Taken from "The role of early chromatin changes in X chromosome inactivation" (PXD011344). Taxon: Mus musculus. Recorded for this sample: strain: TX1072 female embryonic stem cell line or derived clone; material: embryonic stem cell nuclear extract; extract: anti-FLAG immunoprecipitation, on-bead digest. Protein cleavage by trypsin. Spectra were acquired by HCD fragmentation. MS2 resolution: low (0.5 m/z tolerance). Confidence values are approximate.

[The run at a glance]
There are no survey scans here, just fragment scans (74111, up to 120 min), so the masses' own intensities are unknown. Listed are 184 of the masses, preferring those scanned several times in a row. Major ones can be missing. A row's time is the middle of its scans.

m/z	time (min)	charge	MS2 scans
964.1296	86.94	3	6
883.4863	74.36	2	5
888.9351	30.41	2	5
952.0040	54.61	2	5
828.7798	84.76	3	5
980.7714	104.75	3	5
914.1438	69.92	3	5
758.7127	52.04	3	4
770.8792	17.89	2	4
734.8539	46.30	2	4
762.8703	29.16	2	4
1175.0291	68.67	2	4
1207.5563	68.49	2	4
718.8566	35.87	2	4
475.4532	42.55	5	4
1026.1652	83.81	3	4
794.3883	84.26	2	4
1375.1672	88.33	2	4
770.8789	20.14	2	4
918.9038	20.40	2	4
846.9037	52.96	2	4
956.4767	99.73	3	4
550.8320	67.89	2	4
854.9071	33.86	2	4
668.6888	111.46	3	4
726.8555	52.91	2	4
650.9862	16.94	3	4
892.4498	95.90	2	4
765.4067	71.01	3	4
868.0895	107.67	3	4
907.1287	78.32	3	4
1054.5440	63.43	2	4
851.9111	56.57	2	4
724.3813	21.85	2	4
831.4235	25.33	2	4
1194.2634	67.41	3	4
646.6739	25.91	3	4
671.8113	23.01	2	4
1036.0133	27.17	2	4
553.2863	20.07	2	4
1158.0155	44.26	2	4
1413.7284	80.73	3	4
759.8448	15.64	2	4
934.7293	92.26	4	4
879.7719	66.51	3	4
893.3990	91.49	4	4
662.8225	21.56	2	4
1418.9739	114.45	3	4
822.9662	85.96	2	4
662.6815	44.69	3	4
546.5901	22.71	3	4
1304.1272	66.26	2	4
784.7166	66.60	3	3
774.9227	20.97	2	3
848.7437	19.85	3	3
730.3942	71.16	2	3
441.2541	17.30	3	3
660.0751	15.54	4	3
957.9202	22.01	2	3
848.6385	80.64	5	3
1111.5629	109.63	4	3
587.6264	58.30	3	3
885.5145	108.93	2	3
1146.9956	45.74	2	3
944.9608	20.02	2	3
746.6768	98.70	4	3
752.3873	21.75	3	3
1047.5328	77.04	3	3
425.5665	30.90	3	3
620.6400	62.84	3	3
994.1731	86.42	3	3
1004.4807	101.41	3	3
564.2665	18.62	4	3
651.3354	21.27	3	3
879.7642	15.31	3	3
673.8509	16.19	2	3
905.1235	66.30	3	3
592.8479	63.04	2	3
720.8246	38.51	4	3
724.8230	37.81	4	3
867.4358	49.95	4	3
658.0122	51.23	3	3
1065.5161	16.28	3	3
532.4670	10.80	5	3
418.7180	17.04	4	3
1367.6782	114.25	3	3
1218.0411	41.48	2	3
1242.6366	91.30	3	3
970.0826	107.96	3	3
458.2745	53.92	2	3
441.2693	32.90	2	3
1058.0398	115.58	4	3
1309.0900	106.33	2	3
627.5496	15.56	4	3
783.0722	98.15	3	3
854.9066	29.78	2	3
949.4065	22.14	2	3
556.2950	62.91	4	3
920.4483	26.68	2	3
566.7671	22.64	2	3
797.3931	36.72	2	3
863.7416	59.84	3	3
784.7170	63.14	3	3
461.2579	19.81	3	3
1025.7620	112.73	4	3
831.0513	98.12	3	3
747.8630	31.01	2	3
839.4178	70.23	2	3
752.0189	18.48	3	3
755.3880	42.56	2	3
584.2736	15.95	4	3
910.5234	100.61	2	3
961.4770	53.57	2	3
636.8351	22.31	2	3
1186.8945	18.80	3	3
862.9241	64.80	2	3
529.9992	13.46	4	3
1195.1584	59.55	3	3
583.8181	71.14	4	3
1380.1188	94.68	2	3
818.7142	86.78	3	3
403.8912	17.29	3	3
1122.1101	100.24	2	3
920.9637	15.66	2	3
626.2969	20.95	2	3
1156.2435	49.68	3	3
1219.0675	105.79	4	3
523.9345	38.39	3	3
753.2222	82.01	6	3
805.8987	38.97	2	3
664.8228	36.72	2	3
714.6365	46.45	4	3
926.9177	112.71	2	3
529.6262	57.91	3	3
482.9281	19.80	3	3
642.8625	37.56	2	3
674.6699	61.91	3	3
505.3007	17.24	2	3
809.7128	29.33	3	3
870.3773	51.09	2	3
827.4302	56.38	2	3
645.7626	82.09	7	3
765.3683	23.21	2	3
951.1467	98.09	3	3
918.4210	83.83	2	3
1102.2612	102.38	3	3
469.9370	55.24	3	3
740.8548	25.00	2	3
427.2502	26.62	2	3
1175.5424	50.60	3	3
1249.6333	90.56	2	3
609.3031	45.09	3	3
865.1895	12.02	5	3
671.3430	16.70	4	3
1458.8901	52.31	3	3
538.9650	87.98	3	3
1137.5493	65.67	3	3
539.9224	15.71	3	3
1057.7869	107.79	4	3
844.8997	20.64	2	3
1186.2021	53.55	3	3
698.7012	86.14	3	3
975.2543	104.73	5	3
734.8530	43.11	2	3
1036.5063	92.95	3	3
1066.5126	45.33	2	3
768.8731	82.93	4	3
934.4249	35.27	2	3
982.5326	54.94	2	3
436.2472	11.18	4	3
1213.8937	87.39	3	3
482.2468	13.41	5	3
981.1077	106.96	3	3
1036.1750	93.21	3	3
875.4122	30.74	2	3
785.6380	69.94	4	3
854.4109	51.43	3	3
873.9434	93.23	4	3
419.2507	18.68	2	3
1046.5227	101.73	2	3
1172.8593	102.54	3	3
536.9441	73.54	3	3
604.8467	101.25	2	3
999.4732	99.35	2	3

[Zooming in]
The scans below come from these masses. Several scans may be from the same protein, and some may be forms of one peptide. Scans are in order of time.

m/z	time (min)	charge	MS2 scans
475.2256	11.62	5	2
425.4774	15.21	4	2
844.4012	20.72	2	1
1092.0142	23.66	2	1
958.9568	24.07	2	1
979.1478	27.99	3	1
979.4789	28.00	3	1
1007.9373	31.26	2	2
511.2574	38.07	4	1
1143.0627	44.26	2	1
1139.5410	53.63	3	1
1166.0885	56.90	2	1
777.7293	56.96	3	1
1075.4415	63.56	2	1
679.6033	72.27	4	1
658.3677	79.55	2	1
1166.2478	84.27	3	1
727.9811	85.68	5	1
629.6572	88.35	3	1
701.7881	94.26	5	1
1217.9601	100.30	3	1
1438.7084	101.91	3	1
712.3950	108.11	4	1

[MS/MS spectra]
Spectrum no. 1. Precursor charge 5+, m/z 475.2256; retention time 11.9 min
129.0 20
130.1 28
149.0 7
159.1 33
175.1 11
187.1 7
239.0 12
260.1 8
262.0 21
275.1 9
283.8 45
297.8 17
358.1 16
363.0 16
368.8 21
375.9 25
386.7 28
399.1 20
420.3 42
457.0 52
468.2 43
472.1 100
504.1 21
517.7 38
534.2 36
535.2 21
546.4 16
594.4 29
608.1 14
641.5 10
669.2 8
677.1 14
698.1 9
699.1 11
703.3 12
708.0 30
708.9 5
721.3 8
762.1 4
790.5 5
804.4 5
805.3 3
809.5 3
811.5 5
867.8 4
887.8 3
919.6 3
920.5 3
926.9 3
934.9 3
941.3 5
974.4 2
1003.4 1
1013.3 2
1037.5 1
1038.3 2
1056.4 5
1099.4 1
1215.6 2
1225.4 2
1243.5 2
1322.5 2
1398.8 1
Proposed peptide: GNREHSKQPNEHHTWNGTSR
Estimated confidence: very high
Competing matches: none close
Source protein: Membrane-associated guanylate kinase, WW and PDZ domain-containing protein 1 (Magi1, Q6RHR9)
Peak identities: W immonium (159.1) | y1 (175.1) | y2 (262.0) | b5(2+) (297.8) | y3 (363.0) | y4 (420.3) | b4 (457.0) | b9(2+) (517.7) | y5 (534.2) | y6-NH3 (703.3) | b12(2+) (708.0) | y7-NH3 (804.4) | y7-NH3 13C (805.3) | b7 (809.5) | y8-NH3 (941.3) | b18(2+) (1056.4)

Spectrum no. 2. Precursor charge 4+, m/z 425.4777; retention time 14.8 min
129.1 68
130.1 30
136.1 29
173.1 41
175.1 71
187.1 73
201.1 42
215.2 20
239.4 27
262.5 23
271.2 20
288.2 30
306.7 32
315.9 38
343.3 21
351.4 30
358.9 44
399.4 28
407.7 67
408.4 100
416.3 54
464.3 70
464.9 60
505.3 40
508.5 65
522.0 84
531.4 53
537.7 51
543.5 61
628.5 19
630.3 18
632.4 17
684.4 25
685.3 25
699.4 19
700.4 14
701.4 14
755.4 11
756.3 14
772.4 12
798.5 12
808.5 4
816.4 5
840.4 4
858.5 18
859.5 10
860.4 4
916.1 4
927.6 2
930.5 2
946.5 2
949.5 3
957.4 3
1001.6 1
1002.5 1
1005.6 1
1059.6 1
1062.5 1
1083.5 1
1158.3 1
Proposed peptide: RGGDGQINEQVEKLR
Estimated confidence: very high
Competing matches: none close
Source protein: Peroxisomal membrane protein PEX14 (Pex14, Q9R0A0)
Peak identities: a1 (129.1) | b3(2+) (136.1) | y1 (175.1) | b3 (271.2) | y2 (288.2) | y3 (416.3) | b9(2+) (464.3) | y8(2+) (508.5) | b7 (684.4) | y6-NH3 (755.4) | y6 (772.4) | b8 (798.5) | b9 (927.6)

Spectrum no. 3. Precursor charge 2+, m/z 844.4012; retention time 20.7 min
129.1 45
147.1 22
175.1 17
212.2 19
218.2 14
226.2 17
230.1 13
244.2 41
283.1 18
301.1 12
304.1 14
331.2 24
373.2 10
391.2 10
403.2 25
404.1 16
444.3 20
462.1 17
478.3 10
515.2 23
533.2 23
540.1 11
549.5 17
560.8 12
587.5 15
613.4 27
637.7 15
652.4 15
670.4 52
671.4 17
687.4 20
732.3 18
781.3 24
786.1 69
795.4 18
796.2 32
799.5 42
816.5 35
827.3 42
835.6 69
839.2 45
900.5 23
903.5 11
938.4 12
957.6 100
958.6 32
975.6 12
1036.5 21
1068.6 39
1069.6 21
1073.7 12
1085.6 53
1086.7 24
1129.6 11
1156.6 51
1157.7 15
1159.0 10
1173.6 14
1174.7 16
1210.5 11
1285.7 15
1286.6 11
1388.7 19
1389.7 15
Proposed peptide: GNLETHEDSQVFSPK
Estimated confidence: very high
Competing matches: none close
Source protein: Zinc finger CCCH domain-containing protein 13 (Zc3h13, E9Q784)
Peak identities: y1-H2O (129.1) | y1 (147.1) | y2-H2O (226.2) | y2 (244.2) | y3 (331.2) | b7(2+) (391.2) | y4 (478.3) | b5 (515.2) | y10(2+) (587.5) | b6 (652.4) | y6-H2O (687.4) | b7 (781.3) | precursor-H2O(2+) (835.6) | y9 (1036.5) | y10 (1173.6) | b11 (1210.5)

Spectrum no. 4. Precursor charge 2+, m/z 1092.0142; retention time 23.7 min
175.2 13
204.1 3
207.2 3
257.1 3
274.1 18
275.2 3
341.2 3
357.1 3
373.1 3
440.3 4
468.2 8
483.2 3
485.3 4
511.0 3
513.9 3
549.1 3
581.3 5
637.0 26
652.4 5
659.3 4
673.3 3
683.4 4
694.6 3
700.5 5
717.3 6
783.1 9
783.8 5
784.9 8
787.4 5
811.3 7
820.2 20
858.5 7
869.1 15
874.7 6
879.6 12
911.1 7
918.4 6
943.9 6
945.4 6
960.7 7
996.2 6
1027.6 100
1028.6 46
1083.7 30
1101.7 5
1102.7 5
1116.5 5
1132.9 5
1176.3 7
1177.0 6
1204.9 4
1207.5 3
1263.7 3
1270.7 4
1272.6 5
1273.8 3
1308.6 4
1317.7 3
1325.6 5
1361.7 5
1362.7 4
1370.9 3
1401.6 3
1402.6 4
Proposed peptide: SFSASQSTDREEASPVTEVR
Estimated confidence: high
Competing matches: none close
Source protein: Zinc finger and BTB domain containing 21 (Zbtb21, E9Q444)
Peak identities: y1 (175.2) | a2 (207.2) | y2-NH3 (257.1) | y2 (274.1) | y11(2+) (637.0) | y6-NH3 (683.4) | y6 (700.5) | y7 (787.4) | y8 (858.5) | y10 (1116.5) | y11 (1272.6) | y11 13C (1273.8) | b12-NH3 (1308.6) | b12 (1325.6)

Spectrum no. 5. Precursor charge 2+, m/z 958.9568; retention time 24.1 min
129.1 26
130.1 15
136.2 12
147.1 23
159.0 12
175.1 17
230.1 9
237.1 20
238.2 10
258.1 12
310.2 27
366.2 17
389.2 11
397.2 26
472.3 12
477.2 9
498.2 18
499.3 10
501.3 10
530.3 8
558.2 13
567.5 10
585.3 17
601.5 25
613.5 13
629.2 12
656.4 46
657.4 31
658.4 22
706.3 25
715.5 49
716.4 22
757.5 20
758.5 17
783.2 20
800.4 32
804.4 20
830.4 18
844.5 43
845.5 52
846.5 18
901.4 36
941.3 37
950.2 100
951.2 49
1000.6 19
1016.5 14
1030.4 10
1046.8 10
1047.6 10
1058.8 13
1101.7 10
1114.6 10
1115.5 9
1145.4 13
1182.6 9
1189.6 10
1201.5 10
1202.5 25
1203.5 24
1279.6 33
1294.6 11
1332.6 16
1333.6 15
Proposed peptide: TQTRLDGEVNSMSTSYK
Estimated confidence: very high
Competing matches: none close
Source protein: Ankyrin repeat and KH domain containing 1 (Ankhd1, E9PUR0)
Peak identities: y1-H2O (129.1) | Y immonium (136.2) | y1 (147.1) | b2 (230.1) | y2 (310.2) | y3 (397.2) | y4 (498.2) | y5 (585.3) | b6 (715.5) | y15(2+) (844.5) | b8 (901.4) | precursor-H2O(2+) (950.2) | b9 (1000.6) | y9 (1016.5) | b10 (1114.6) | b10 13C (1115.5) | y10 (1145.4) | b11 (1201.5) | y11 (1202.5) | y11 13C (1203.5) | b12 (1332.6) | b12 13C (1333.6)

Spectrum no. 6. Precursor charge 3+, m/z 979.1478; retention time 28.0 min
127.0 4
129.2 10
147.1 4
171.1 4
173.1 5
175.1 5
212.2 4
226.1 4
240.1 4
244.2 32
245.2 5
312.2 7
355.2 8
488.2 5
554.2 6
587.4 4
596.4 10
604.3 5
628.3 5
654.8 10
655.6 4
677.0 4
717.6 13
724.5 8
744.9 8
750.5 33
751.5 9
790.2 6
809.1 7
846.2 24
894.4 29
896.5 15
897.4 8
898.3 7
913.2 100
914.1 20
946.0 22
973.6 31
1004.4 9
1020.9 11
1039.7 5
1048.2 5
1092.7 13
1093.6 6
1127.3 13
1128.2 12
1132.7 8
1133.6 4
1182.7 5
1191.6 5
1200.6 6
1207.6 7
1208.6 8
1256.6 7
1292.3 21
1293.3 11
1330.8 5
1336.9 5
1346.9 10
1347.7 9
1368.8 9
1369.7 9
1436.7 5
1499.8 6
Proposed peptide: TPGPPSSQGSPVDTQPAAQKDSSQTLEPK
Estimated confidence: high
Competing matches: none close
Source protein: Synaptojanin-1 (Synj1, Q8CHC4)
Peak identities: y1-H2O (129.2) | y1 (147.1) | a2 (171.1) | y2-H2O (226.1) | y2 (244.2) | y3-H2O (355.2) | y5 (587.4) | a7 (596.4) | b14(2+) (654.8) | a8 (724.5) | y14(2+) (750.5) | y26(3+) (894.4) | b10 (896.5) | b10 13C (897.4) | y27(3+) (913.2) | precursor-H2O(3+) (973.6) | y9 (1004.4) | y19(2+) (1020.9) | y21(2+) or b12 (1092.7) | y10 (1132.7) | y10 13C (1133.6) | b13 (1207.6) | y25(2+) (1292.3) | b27(2+) (1346.9) | b15 (1436.7) | y14 (1499.8)

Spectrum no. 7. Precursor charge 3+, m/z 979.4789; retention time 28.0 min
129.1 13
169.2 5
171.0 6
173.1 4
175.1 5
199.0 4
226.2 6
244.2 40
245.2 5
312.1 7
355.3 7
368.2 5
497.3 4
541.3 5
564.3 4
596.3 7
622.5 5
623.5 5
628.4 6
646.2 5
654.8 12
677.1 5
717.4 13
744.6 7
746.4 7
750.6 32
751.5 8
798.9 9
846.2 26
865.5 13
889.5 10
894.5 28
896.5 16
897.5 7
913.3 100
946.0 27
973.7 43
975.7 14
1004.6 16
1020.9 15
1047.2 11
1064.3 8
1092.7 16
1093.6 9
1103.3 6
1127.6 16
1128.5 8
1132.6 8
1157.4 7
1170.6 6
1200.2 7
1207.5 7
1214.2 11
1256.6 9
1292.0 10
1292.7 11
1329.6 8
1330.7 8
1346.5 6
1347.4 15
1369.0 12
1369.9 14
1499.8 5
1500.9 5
Proposed peptide: TPGPPSSQGSPVDTQ(deam)PAAQKDSSQTLEPK
Estimated confidence: very low
Competing matches: TPGPPSSQGSPVDTQPAAQKDSSQTLEPK at M+1 - very low; TPGPPSSQGSPVDTQPAAQ(deam)KDSSQTLEPK - very low; TPGPPSSQ(deam)GSPVDTQPAAQKDSSQTLEPK - very low
Source protein: Synaptojanin-1 (Synj1, Q8CHC4)
Peak identities (best match): b2 (199.0) | y2-H2O (226.2) | y2 (244.2) | y3-H2O (355.3) | b11(2+) (497.3) | a7 (596.3) | b14(2+) (654.8) | y14(2+) (750.6) | y16(2+) (865.5) | y8 (889.5) | b10 (896.5) | b10 13C (897.5) | y28(3+) (946.0) | precursor-H2O(3+) (973.7) | y9 (1004.6) | y19(2+) (1020.9) | b12 (1092.7) | b12 13C (1093.6) | y10 (1132.6) | y22(2+) (1157.4) | b13 (1207.5) | y25(2+) (1292.7) | b27(2+) (1347.4) | y27(2+) (1369.9) | y14 (1499.8) | y14 13C (1500.9)

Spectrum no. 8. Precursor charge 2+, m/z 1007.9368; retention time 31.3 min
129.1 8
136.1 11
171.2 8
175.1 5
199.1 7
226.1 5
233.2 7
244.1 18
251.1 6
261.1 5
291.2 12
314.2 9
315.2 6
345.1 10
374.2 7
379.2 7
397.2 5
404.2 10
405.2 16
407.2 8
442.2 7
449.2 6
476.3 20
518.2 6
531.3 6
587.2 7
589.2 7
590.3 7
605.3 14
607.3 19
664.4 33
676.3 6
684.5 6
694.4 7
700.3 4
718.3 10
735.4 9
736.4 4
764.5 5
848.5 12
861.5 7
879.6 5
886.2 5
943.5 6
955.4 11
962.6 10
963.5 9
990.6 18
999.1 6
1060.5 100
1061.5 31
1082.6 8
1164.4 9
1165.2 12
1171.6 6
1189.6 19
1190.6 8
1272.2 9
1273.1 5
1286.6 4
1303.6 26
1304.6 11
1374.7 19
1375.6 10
Proposed peptide: SSSYSEANEPDLQMANGSK
Estimated confidence: very high
Competing matches: none close
Source protein: Disabled homolog 2-interacting protein (Dab2ip, Q3UHC7)
Peak identities: y1-H2O (129.1) | Y immonium (136.1) | b2 (175.1) | b3-H2O (244.1) | y3 (291.2) | a4 (397.2) | y4 (405.2) | b4-H2O (407.2) | y5 (476.3) | y6-H2O (589.2) | y6-NH3 (590.3) | y6 (607.3) | b7-H2O (694.4) | y7-NH3 (718.3) | y7 (735.4) | y7 13C (736.4) | y8 (848.5) | b9 (955.4) | y9 (963.5) | precursor-H2O(2+) (999.1) | y10 (1060.5) | y10 13C (1061.5) | y11-H2O (1171.6) | y11 (1189.6) | y11 13C (1190.6) | y12-NH3 (1286.6) | y12 (1303.6) | y12 13C (1304.6) | y13 (1374.7) | y13 13C (1375.6)

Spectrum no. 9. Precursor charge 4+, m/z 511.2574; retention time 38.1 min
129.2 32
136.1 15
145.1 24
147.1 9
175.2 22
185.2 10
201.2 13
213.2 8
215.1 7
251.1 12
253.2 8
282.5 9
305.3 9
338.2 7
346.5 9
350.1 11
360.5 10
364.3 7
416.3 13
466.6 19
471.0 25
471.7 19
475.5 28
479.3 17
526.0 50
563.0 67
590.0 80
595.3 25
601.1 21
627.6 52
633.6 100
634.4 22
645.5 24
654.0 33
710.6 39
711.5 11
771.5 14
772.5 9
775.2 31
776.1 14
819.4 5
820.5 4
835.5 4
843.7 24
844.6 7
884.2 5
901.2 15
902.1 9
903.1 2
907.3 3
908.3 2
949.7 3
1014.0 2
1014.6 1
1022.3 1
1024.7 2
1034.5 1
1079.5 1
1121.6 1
Proposed peptide: GSPDHELQQTIRDNLYR
Estimated confidence: very high
Competing matches: none close
Source protein: Membrane-associated guanylate kinase, WW and PDZ domain-containing protein 1 (Magi1, Q6RHR9)
Peak identities: Y immonium (136.1) | b2 (145.1) | y1 (175.2) | y2 (338.2) | y7(2+) (475.5) | y8(2+) (526.0) | y13(3+) (563.0) | y9(2+) (590.0) | y14(3+) (601.1) | y15(3+) (633.6) | y10(2+) (654.0) | y11(2+) (710.6) | y12(2+) (775.2) | y6-NH3 (819.4) | y13(2+) (843.7) | y14(2+) (901.2)

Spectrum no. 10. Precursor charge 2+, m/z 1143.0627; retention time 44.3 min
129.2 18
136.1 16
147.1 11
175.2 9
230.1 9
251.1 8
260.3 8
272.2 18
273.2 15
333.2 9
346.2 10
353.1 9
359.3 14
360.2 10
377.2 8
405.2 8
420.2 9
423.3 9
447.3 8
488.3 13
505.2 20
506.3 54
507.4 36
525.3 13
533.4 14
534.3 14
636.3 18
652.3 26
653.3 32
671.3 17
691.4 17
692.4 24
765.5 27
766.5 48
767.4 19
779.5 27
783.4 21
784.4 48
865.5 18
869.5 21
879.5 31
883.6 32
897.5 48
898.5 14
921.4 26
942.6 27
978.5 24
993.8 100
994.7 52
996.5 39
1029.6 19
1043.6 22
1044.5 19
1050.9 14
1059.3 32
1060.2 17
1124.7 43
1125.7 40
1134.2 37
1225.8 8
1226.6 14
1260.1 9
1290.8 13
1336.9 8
Proposed peptide: LATKEQEMQECTTQIQYLK
Estimated confidence: high
Competing matches: none close
Source protein: Pre-mRNA-splicing regulator WTAP (Wtap, Q9ER69)
Peak identities: y1-H2O (129.2) | Y immonium (136.1) | y1 (147.1) | y2 (260.3) | y3-H2O (405.2) | y3 (423.3) | b5-H2O (525.3) | y4-H2O (533.4) | y4-NH3 (534.3) | b6-H2O (653.3) | b6 (671.3) | b7-NH3 (783.4) | b9 (1059.3) | b9 13C (1060.2) | precursor-H2O(2+) (1134.2) | y10 (1226.6)

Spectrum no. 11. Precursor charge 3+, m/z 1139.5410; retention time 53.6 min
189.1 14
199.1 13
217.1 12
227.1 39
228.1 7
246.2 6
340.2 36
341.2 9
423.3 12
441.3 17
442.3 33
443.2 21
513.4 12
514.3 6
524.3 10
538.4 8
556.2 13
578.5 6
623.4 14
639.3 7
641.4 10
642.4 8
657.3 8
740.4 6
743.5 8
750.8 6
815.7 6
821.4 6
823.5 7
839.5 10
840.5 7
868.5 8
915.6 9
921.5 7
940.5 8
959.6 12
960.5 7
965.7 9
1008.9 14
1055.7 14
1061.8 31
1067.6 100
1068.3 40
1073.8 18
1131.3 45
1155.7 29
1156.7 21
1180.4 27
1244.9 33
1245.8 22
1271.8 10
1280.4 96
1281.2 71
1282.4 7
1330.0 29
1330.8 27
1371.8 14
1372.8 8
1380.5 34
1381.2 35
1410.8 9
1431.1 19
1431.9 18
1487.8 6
Proposed peptide: SEPELTTVAEVDESN(deam)GEEKSEPVSETEAPVVK
Estimated confidence: moderate
Competing matches: none close
Source protein: Pleckstrin homology domain containing, family A member 5 (Plekha5, E9Q6H8), if the peptide is right
Peak identities: a2 (189.1) | b2-H2O (199.1) | b2 (217.1) | y2 (246.2) | y4 (442.3) | y5 (513.4) | b5-H2O (538.4) | b5 (556.2) | y11(2+) (578.5) | b6-H2O (639.3) | b6 (657.3) | b7-H2O (740.4) | y7 (743.5) | y14(2+) (750.8) | b16-H2O(2+) (821.4) | b8-H2O (839.5) | b8-H2O 13C (840.5) | y9 (959.6) | y9 13C (960.5) | y18(2+) (965.7) | y19(2+) (1008.9) | y20(2+) (1073.8) | y21(2+) (1131.3) | y11 (1155.7) | b22(2+) or y22(2+) (1180.4) | y23(2+) (1244.9) | b12 or y24-H2O(2+) (1271.8) | y24(2+) (1280.4) | y25(2+) (1330.0) | y13 (1371.8) | y13 13C (1372.8) | y26(2+) (1380.5) | y27(2+) (1431.1)

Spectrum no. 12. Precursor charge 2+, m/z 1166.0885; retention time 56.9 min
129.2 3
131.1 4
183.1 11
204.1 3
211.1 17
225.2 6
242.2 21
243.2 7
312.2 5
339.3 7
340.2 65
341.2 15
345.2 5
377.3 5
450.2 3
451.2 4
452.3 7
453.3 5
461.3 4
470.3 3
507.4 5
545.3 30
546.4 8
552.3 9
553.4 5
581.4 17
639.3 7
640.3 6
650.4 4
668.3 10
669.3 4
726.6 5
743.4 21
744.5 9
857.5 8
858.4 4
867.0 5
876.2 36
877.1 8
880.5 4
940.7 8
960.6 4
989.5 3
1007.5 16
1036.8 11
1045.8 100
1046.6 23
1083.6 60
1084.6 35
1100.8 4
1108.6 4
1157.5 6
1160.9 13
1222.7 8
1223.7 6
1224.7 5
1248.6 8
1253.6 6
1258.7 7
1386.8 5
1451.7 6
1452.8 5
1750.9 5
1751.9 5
Proposed peptide: IQPLEPDSPTGLPENPTPATEK
Estimated confidence: very high
Competing matches: none close
Source protein: Zinc finger and BTB domain containing 21 (Zbtb21, E9Q444)
Peak identities: y1-H2O (129.2) | b2-NH3 (225.2) | b2 (242.2) | b3 (339.3) | y3 (377.3) | b4 (452.3) | y5 (545.3) | y5 13C (546.4) | b5 (581.4) | a6 (650.4) | y7 (743.4) | y7 13C (744.5) | y8 (857.5) | y8 13C (858.4) | y17-H2O(2+) (867.0) | y17(2+) (876.2) | b8 (880.5) | y18(2+) (940.7) | y20(2+) (1045.8) | y10 (1083.6) | y10 13C (1084.6) | b12 (1248.6) | y12 (1253.6) | y14 (1451.7) | y14 13C (1452.8) | y17 (1750.9) | y17 13C (1751.9)

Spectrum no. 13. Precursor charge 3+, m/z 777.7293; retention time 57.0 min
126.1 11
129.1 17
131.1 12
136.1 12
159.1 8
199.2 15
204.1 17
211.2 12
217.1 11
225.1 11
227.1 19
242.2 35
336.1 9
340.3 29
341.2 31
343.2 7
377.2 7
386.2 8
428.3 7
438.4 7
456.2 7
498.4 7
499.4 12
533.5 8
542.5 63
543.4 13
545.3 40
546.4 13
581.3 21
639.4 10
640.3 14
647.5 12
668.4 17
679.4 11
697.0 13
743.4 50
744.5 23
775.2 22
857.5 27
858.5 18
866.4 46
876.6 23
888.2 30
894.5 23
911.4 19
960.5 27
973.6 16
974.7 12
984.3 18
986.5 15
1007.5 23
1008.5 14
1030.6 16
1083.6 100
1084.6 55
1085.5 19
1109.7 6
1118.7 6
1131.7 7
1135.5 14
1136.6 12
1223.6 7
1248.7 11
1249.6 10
Same neutral mass as scan 12, in a different charge state and at about the same time. The peaks in common include scan 12's b2, b5, b12, y3, y5, y7, y8 and y10.
Proposed peptide: IQPLEPDSPTGLPENPTPATEK
Estimated confidence: high
Competing matches: none close
Source protein: Zinc finger and BTB domain containing 21 (Zbtb21, E9Q444)
Peak identities: y1-H2O (129.1) | b2 (242.2) | y3 (377.2) | y10(2+) (542.5) | y5 (545.3) | y5 13C (546.4) | b5 (581.3) | y7 (743.4) | y7 13C (744.5) | y8 (857.5) | y8 13C (858.5) | b9-NH3 (960.5) | y9 (986.5) | y10 (1083.6) | y10 13C (1084.6) | y21(2+) (1109.7) | b11-NH3 (1118.7) | b11 (1135.5) | b11 13C (1136.6) | b12 (1248.7) | b12 13C (1249.6)

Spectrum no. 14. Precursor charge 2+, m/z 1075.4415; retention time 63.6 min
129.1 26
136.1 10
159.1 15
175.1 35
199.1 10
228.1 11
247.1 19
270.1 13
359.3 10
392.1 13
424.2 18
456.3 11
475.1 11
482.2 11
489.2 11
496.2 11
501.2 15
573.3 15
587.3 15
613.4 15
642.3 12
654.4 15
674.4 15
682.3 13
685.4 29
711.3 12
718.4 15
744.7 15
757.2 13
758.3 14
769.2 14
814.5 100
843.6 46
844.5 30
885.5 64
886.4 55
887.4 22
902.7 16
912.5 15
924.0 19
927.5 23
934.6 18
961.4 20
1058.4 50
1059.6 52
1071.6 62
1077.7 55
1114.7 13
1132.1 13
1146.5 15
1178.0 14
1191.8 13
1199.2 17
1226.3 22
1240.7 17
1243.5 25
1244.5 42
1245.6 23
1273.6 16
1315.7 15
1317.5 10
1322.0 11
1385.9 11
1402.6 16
Proposed peptide: MDIDDGTSAWGDPN(deam)SYNYK
Estimated confidence: high
Competing matches: none close
Source protein: Trinucleotide repeat-containing gene 6B protein (Tnrc6b, Q8BKI2)
Peak identities: y1-H2O (129.1) | Y immonium (136.1) | W immonium (159.1) | b2 (247.1) | y3 (424.2) | b4 (475.1) | y4 (587.3) | y5 (674.4) | y7 (886.4) | y7 13C (887.4) | y9 (1058.4) | y10 (1244.5) | y10 13C (1245.6) | y11 (1315.7) | y12 (1402.6)

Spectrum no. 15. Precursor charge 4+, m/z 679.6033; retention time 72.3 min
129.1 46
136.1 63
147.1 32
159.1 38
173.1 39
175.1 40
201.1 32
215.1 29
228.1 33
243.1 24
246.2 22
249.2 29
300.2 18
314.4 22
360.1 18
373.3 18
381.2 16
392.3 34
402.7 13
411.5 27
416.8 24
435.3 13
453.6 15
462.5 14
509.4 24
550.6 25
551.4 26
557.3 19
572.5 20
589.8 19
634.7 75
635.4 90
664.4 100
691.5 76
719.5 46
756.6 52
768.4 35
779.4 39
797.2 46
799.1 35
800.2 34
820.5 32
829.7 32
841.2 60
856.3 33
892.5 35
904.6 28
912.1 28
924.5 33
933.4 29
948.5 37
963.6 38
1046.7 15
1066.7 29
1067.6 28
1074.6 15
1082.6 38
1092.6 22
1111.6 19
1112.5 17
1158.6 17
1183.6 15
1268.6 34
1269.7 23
Proposed peptide: AGTDAAHLLGQGIEIPAHALDPTYQR
Estimated confidence: very high
Competing matches: none close
Source protein: Dapper homolog 2 (Dact2, Q7TN08)
Peak identities: b2 (129.1) | Y immonium (136.1) | y1 (175.1) | y5 (664.4) | y12(2+) (691.5) | y6 (779.4) | y23(3+) (829.7) | y15(2+) (841.2) | y7 (892.5) | y17(2+) (933.4) | y8 (963.6) | y19(2+) (1046.7) | b12 (1092.6) | y11 (1268.6) | y11 13C (1269.7)

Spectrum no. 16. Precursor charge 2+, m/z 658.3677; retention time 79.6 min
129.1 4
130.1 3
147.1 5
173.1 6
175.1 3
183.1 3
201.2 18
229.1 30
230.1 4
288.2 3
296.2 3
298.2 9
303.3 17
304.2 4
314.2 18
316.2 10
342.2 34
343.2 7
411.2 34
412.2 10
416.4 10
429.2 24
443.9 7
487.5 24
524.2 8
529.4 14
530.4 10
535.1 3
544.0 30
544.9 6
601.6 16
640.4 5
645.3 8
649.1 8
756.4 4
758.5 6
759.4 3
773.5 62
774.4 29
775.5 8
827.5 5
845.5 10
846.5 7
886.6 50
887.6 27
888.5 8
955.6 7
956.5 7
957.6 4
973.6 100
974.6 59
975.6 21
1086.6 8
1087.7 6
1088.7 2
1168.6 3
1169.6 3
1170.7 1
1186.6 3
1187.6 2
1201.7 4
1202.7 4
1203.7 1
Proposed peptide: DLISLLMTANPK
Estimated confidence: low
Competing matches: DLLSLLMTANPK - low
Source protein: Sperm motility kinase 2B (Smok2b, Q9QYZ3) (or a close relative)
Peak identities (best match): y1-H2O (129.1) | y1 (147.1) | a2 (201.2) | b2 (229.1) | a3 (314.2) | b3 (342.2) | b4-H2O or y4-H2O (411.2) | y4 or b4 (429.2) | b5-H2O (524.2) | y7-H2O (756.4) | a7 (758.5) | y7 (774.4) | y7 13C (775.5) | y8 or b8 (887.6) | y9-H2O (956.5) | y9 (974.6) | y9 13C (975.6) | b11 (1169.6) | b11 13C (1170.7)

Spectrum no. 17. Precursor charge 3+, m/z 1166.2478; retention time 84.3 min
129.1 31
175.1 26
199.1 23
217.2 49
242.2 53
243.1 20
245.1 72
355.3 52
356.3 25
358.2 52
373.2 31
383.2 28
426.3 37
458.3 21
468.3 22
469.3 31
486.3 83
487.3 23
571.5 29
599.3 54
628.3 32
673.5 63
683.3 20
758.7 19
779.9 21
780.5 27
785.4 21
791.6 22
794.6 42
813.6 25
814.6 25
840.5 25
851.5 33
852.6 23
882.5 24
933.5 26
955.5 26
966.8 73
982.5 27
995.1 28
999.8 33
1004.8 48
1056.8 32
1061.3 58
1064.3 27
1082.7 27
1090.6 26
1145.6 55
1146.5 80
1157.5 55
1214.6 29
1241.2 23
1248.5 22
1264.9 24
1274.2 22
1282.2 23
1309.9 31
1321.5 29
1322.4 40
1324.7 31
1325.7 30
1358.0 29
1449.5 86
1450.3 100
Proposed peptide: MLIQLPSASQSQVNPLSSVSCMPTRPPGPEESK at M+1
Estimated confidence: moderate
Competing matches: MLIQLPSASQSQ(deam)VNPLSSVSCMPTRPPGPEESK - very low; MLIQLPSASQSQVN(deam)PLSSVSCMPTRPPGPEESK - very low
Source protein: Synaptojanin-1 (Synj1, Q8CHC4)
Peak identities (best match): y1-H2O (129.1) | a2 (217.2) | b2 (245.1) | b3 (358.2) | a4 (458.3) | b4-H2O (468.3) | b4-NH3 (469.3) | b4 (486.3) | b4 13C (487.3) | a5 or y5-H2O (571.5) | b5 (599.3) | y8 (840.5) | y16(2+) (851.5) | y28(3+) (966.8) | y19(2+) (999.8) | y20(2+) (1056.8) | y25(2+) (1321.5) | y28(2+) (1449.5)

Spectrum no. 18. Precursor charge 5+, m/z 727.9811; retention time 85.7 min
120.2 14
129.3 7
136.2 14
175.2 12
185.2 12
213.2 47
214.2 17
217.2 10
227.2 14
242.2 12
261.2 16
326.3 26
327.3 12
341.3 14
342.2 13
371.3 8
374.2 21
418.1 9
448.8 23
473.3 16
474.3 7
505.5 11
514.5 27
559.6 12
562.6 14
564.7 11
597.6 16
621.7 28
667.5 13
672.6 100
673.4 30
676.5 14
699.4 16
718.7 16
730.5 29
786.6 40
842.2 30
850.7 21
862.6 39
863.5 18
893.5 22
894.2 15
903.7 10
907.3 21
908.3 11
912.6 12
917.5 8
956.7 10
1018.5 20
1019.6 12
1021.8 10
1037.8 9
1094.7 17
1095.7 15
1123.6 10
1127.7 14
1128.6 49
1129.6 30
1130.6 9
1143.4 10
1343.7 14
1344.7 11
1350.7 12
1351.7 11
Proposed peptide: LTRPGSSYFNLNPFEVLQIDPEVTDEEIKKR at M+1
Estimated confidence: moderate
Competing matches: none close
Source protein: DnaJ homolog subfamily C member 8 (Dnajc8, Q6NZB0), if the peptide is right
Peak identities: F immonium (120.2) | Y immonium (136.2) | y1 (175.2) | b3 (371.3) | b9(2+) (505.5) | b10(2+) (562.6) | y11(2+) (672.6) | b7 (699.4) | y13(2+) (786.6) | y14(2+) (850.7) | b15(2+) or b8 (862.6) | y15(2+) (907.3) | y7 (917.5) | y16(2+) (956.7) | y8 (1018.5) | y8 13C (1019.6) | y26(3+) (1037.8) | y18(2+) (1094.7) | b10 (1123.6) | y19(2+) (1143.4) | y11 (1343.7) | y11 13C (1344.7) | b12 (1350.7) | b12 13C (1351.7)

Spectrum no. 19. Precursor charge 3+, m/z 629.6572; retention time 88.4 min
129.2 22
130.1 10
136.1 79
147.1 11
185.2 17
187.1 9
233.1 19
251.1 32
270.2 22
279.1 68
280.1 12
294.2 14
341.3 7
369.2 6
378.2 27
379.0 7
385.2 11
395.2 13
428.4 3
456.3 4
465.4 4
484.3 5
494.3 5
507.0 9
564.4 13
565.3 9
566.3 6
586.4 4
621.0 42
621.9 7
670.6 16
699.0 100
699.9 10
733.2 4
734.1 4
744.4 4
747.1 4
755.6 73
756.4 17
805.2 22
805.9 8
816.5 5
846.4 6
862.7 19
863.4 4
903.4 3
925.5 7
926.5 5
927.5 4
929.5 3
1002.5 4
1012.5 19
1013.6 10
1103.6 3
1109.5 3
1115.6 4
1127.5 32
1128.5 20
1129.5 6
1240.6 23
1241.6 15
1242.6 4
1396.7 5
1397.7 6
Proposed peptide: YDVLGVIDSCKEAVTFK
Estimated confidence: very high
Competing matches: none close
Source protein: Membrane-associated guanylate kinase, WW and PDZ domain-containing protein 1 (Magi1, Q6RHR9)
Peak identities: y1-H2O (129.2) | Y immonium (136.1) | y1 (147.1) | a2 (251.1) | b2 (279.1) | y2 (294.2) | b3 (378.2) | b3 13C (379.0) | y3 (395.2) | y4 (494.3) | y9(2+) (507.0) | y10(2+) (564.4) | y5 (565.3) | y11(2+) (621.0) | y12(2+) (670.6) | y13(2+) (699.0) | y14(2+) (755.6) | y15(2+) (805.2) | y16(2+) (862.7) | y8 (925.5) | y8 13C (926.5) | y9 (1012.5) | y9 13C (1013.6) | y10-H2O (1109.5) | y10 (1127.5) | y10 13C (1128.5) | y11 (1240.6) | y11 13C (1241.6) | y13 (1396.7)

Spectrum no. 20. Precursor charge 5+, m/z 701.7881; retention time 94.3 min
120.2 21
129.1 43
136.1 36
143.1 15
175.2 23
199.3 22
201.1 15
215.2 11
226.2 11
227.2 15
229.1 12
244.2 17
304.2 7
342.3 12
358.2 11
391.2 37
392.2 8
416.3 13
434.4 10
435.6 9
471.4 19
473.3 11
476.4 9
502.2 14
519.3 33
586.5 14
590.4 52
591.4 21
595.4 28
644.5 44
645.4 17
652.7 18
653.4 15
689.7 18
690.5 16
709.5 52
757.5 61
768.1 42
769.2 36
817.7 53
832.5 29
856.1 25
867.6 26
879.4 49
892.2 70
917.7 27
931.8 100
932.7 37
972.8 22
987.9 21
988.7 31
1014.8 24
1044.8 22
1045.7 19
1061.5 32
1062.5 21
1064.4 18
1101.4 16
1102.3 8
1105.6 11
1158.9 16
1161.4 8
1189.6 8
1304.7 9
Proposed peptide: KGFTPLILAATAGHVGVVEILLDKGGDIEAQSER
Estimated confidence: very high
Competing matches: none close
Source protein: Ankyrin repeat and KH domain containing 1 (Ankhd1, E9PUR0)
Peak identities: F immonium (120.2) | y1 (175.2) | y2 (304.2) | y3 (391.2) | y3 13C (392.2) | b4-H2O (416.3) | b4 (434.4) | b9(2+) (471.4) | y4-NH3 (502.2) | y4 (519.3) | y5 (590.4) | y5 13C (591.4) | y11(2+) (595.4) | b6 (644.5) | b6 13C (645.4) | y13(2+) (709.5) | b7 (757.5) | b16(2+) (768.1) | b17(2+) (817.7) | y7 (832.5) | y26(3+) (879.4) | b27(3+) (892.2) | b19(2+) (931.8) | b29(3+) (972.8) | y19(2+) (1014.8) | b21(2+) (1044.8) | y10 (1061.5) | y10 13C (1062.5) | y20(2+) (1064.4) | b22(2+) (1101.4) | b23(2+) (1158.9) | y22(2+) (1161.4) | y11 (1189.6) | y12 (1304.7)

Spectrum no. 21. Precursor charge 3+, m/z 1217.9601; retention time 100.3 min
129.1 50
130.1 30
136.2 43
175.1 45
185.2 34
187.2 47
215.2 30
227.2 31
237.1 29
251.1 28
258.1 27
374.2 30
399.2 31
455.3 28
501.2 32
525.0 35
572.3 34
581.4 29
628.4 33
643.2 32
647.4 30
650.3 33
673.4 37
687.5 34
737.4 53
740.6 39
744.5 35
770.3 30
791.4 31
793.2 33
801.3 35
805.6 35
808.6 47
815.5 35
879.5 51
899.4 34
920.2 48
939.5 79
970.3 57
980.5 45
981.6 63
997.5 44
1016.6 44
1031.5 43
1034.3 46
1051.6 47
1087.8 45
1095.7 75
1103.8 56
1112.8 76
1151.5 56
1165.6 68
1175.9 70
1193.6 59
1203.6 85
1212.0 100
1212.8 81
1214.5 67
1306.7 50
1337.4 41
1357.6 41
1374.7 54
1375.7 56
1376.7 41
Proposed peptide: TIQNNFFDSSKQEAIDVLLLGNTLNSDLADKAR at M+1
Estimated confidence: low
Competing matches: TIQNN(deam)FFDSSKQEAIDVLLLGNTLNSDLADKAR - very low; TIQN(deam)NFFDSSKQEAIDVLLLGNTLNSDLADKAR - very low
Source protein: Synaptojanin-1 (Synj1, Q8CHC4)
Peak identities (best match): y1 (175.1) | a2 (187.2) | b2 (215.2) | y3 (374.2) | y16(3+) (572.3) | y6 (673.4) | b16(2+) (920.2) | b8 (980.5) | y30(3+) (1103.8) | y11 (1203.6) | precursor-H2O(3+) (1212.0) | y13 (1374.7) | y13 13C (1375.7)

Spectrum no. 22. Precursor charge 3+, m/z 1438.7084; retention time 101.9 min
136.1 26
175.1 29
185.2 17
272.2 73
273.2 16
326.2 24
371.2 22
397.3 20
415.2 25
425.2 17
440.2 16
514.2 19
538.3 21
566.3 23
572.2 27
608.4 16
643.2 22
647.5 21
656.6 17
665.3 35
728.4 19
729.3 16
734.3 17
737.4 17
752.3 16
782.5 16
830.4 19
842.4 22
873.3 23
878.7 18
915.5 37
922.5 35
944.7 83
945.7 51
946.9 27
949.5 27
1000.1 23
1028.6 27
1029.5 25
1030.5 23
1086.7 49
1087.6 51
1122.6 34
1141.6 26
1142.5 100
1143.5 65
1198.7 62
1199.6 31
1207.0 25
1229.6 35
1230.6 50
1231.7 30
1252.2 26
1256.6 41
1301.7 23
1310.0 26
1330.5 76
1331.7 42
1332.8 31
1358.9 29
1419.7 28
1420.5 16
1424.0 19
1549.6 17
Proposed peptide: GGHTNVVSYLLDYPNNVLSVPTTDVSQLTSPSQDESQVPR
Estimated confidence: high
Competing matches: none close
Source protein: Ankyrin repeat and KH domain containing 1 (Ankhd1, E9PUR0)
Peak identities: Y immonium (136.1) | y1 (175.1) | y2 (272.2) | y3 (371.2) | a6 (538.3) | b6 (566.3) | b7 (665.3) | b8-H2O (734.3) | b8 (752.3) | y7 (830.4) | b9 (915.5) | b17(2+) (922.5) | b10 (1028.6) | y20(2+) (1086.7) | b11 (1141.6) | y10 (1142.5) | y10 13C (1143.5) | y11 (1229.6) | b12 (1256.6) | y12 (1330.5) | b13 (1419.7) | b13 13C (1420.5)

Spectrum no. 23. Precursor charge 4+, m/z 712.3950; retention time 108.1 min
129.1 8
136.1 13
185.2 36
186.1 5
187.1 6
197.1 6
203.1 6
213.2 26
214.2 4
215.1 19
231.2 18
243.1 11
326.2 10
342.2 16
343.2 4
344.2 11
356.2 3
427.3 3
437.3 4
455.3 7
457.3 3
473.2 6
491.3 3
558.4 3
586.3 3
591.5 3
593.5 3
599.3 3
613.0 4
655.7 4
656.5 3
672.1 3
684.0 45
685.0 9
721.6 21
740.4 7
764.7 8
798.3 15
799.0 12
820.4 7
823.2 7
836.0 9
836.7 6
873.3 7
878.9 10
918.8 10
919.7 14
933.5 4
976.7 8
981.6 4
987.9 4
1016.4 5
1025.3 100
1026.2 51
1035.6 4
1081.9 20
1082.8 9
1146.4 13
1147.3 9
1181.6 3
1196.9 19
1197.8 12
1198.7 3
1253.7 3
Proposed peptide: VLEITELPDGITRVEAEKLFGELFK
Estimated confidence: very high
Competing matches: none close
Source protein: R3H domain containing 1 (R3hdm1, E9Q9Q2)
Peak identities: y1-H2O (129.1) | a2 (185.2) | b2 (213.2) | b3 (342.2) | b4-H2O (437.3) | b4 (455.3) | y8(2+) (491.3) | y5 (593.5) | y18(3+) (684.0) | y19(3+) (721.6) | y6 (740.4) | b7 or y21(3+) (798.3) | y22(3+) (836.0) | y23(3+) (878.9) | y16(2+) (918.8) | b17(2+) (933.5) | y17(2+) (976.7) | y8 (981.6) | y18(2+) (1025.3) | y19(2+) (1081.9) | y20(2+) (1146.4) | y10 (1181.6) | y21(2+) (1196.9)

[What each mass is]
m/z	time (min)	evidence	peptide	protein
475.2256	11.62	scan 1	GNREHSKQPNEHHTWNGTSR	Magi1
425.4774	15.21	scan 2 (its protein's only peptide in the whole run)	RGGDGQINEQVEKLR	Pex14 (rests on one peptide)
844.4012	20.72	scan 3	GNLETHEDSQVFSPK	Zc3h13
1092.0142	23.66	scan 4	SFSASQSTDREEASPVTEVR	Zbtb21
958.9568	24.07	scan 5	TQTRLDGEVNSMSTSYK	Ankhd1
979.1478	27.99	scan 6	TPGPPSSQGSPVDTQPAAQKDSSQTLEPK	Synj1
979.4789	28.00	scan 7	TPGPPSSQGSPVDTQ(deam)PAAQKDSSQTLEPK (modification uncertain)	Synj1
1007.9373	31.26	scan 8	SSSYSEANEPDLQMANGSK	Dab2ip
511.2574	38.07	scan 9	GSPDHELQQTIRDNLYR	Magi1
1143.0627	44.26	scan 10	LATKEQEMQECTTQIQYLK	Wtap
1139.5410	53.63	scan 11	SEPELTTVAEVDESN(deam)GEEKSEPVSETEAPVVK (uncertain)	Plekha5, if the peptide is right
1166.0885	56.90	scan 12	IQPLEPDSPTGLPENPTPATEK	Zbtb21
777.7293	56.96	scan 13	IQPLEPDSPTGLPENPTPATEK	Zbtb21
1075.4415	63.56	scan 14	MDIDDGTSAWGDPN(deam)SYNYK	Tnrc6b
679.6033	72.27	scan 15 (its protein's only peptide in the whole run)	AGTDAAHLLGQGIEIPAHALDPTYQR	Dact2 (rests on one peptide)
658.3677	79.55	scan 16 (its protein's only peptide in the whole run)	DLISLLMTANPK (I or L uncertain)	Smok2b (or a close relative) (rests on one peptide)
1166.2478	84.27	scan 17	MLIQLPSASQSQVNPLSSVSCMPTRPPGPEESK at M+1 (modification uncertain)	Synj1
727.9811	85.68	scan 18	LTRPGSSYFNLNPFEVLQIDPEVTDEEIKKR at M+1 (uncertain)	Dnajc8, if the peptide is right
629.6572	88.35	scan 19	YDVLGVIDSCKEAVTFK	Magi1
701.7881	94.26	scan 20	KGFTPLILAATAGHVGVVEILLDKGGDIEAQSER	Ankhd1
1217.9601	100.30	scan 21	TIQNNFFDSSKQEAIDVLLLGNTLNSDLADKAR at M+1 (uncertain)	Synj1
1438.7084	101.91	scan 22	GGHTNVVSYLLDYPNNVLSVPTTDVSQLTSPSQDESQVPR	Ankhd1
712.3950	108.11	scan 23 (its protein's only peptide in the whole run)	VLEITELPDGITRVEAEKLFGELFK	R3hdm1 (rests on one peptide)

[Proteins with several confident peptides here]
- Scans 1, 9 and 19: 3 peptides of Membrane-associated guanylate kinase, WW and PDZ domain-containing protein 1 (Magi1, Q6RHR9). These scans cover residues 84-100, 123-139 and 1278-1297 of its 1471 residues.
- Scans 4, 12 and 13: 2 peptides of Zinc finger and BTB domain containing 21 (Zbtb21, E9Q444). These scans cover residues 437-456 and 1024-1045 of its 1094 residues.
- Scans 5, 20 and 22: 3 peptides of Ankyrin repeat and KH domain containing 1 (Ankhd1, E9PUR0). These scans cover residues 681-720, 1090-1123 and 1647-1663 of its 2548 residues.
- Scans 6, 7, 17 and 21: 3 peptides of Synaptojanin-1 (Synj1, Q8CHC4). These scans cover residues 462-494, 1075-1103 and 1359-1391 of its 1574 residues.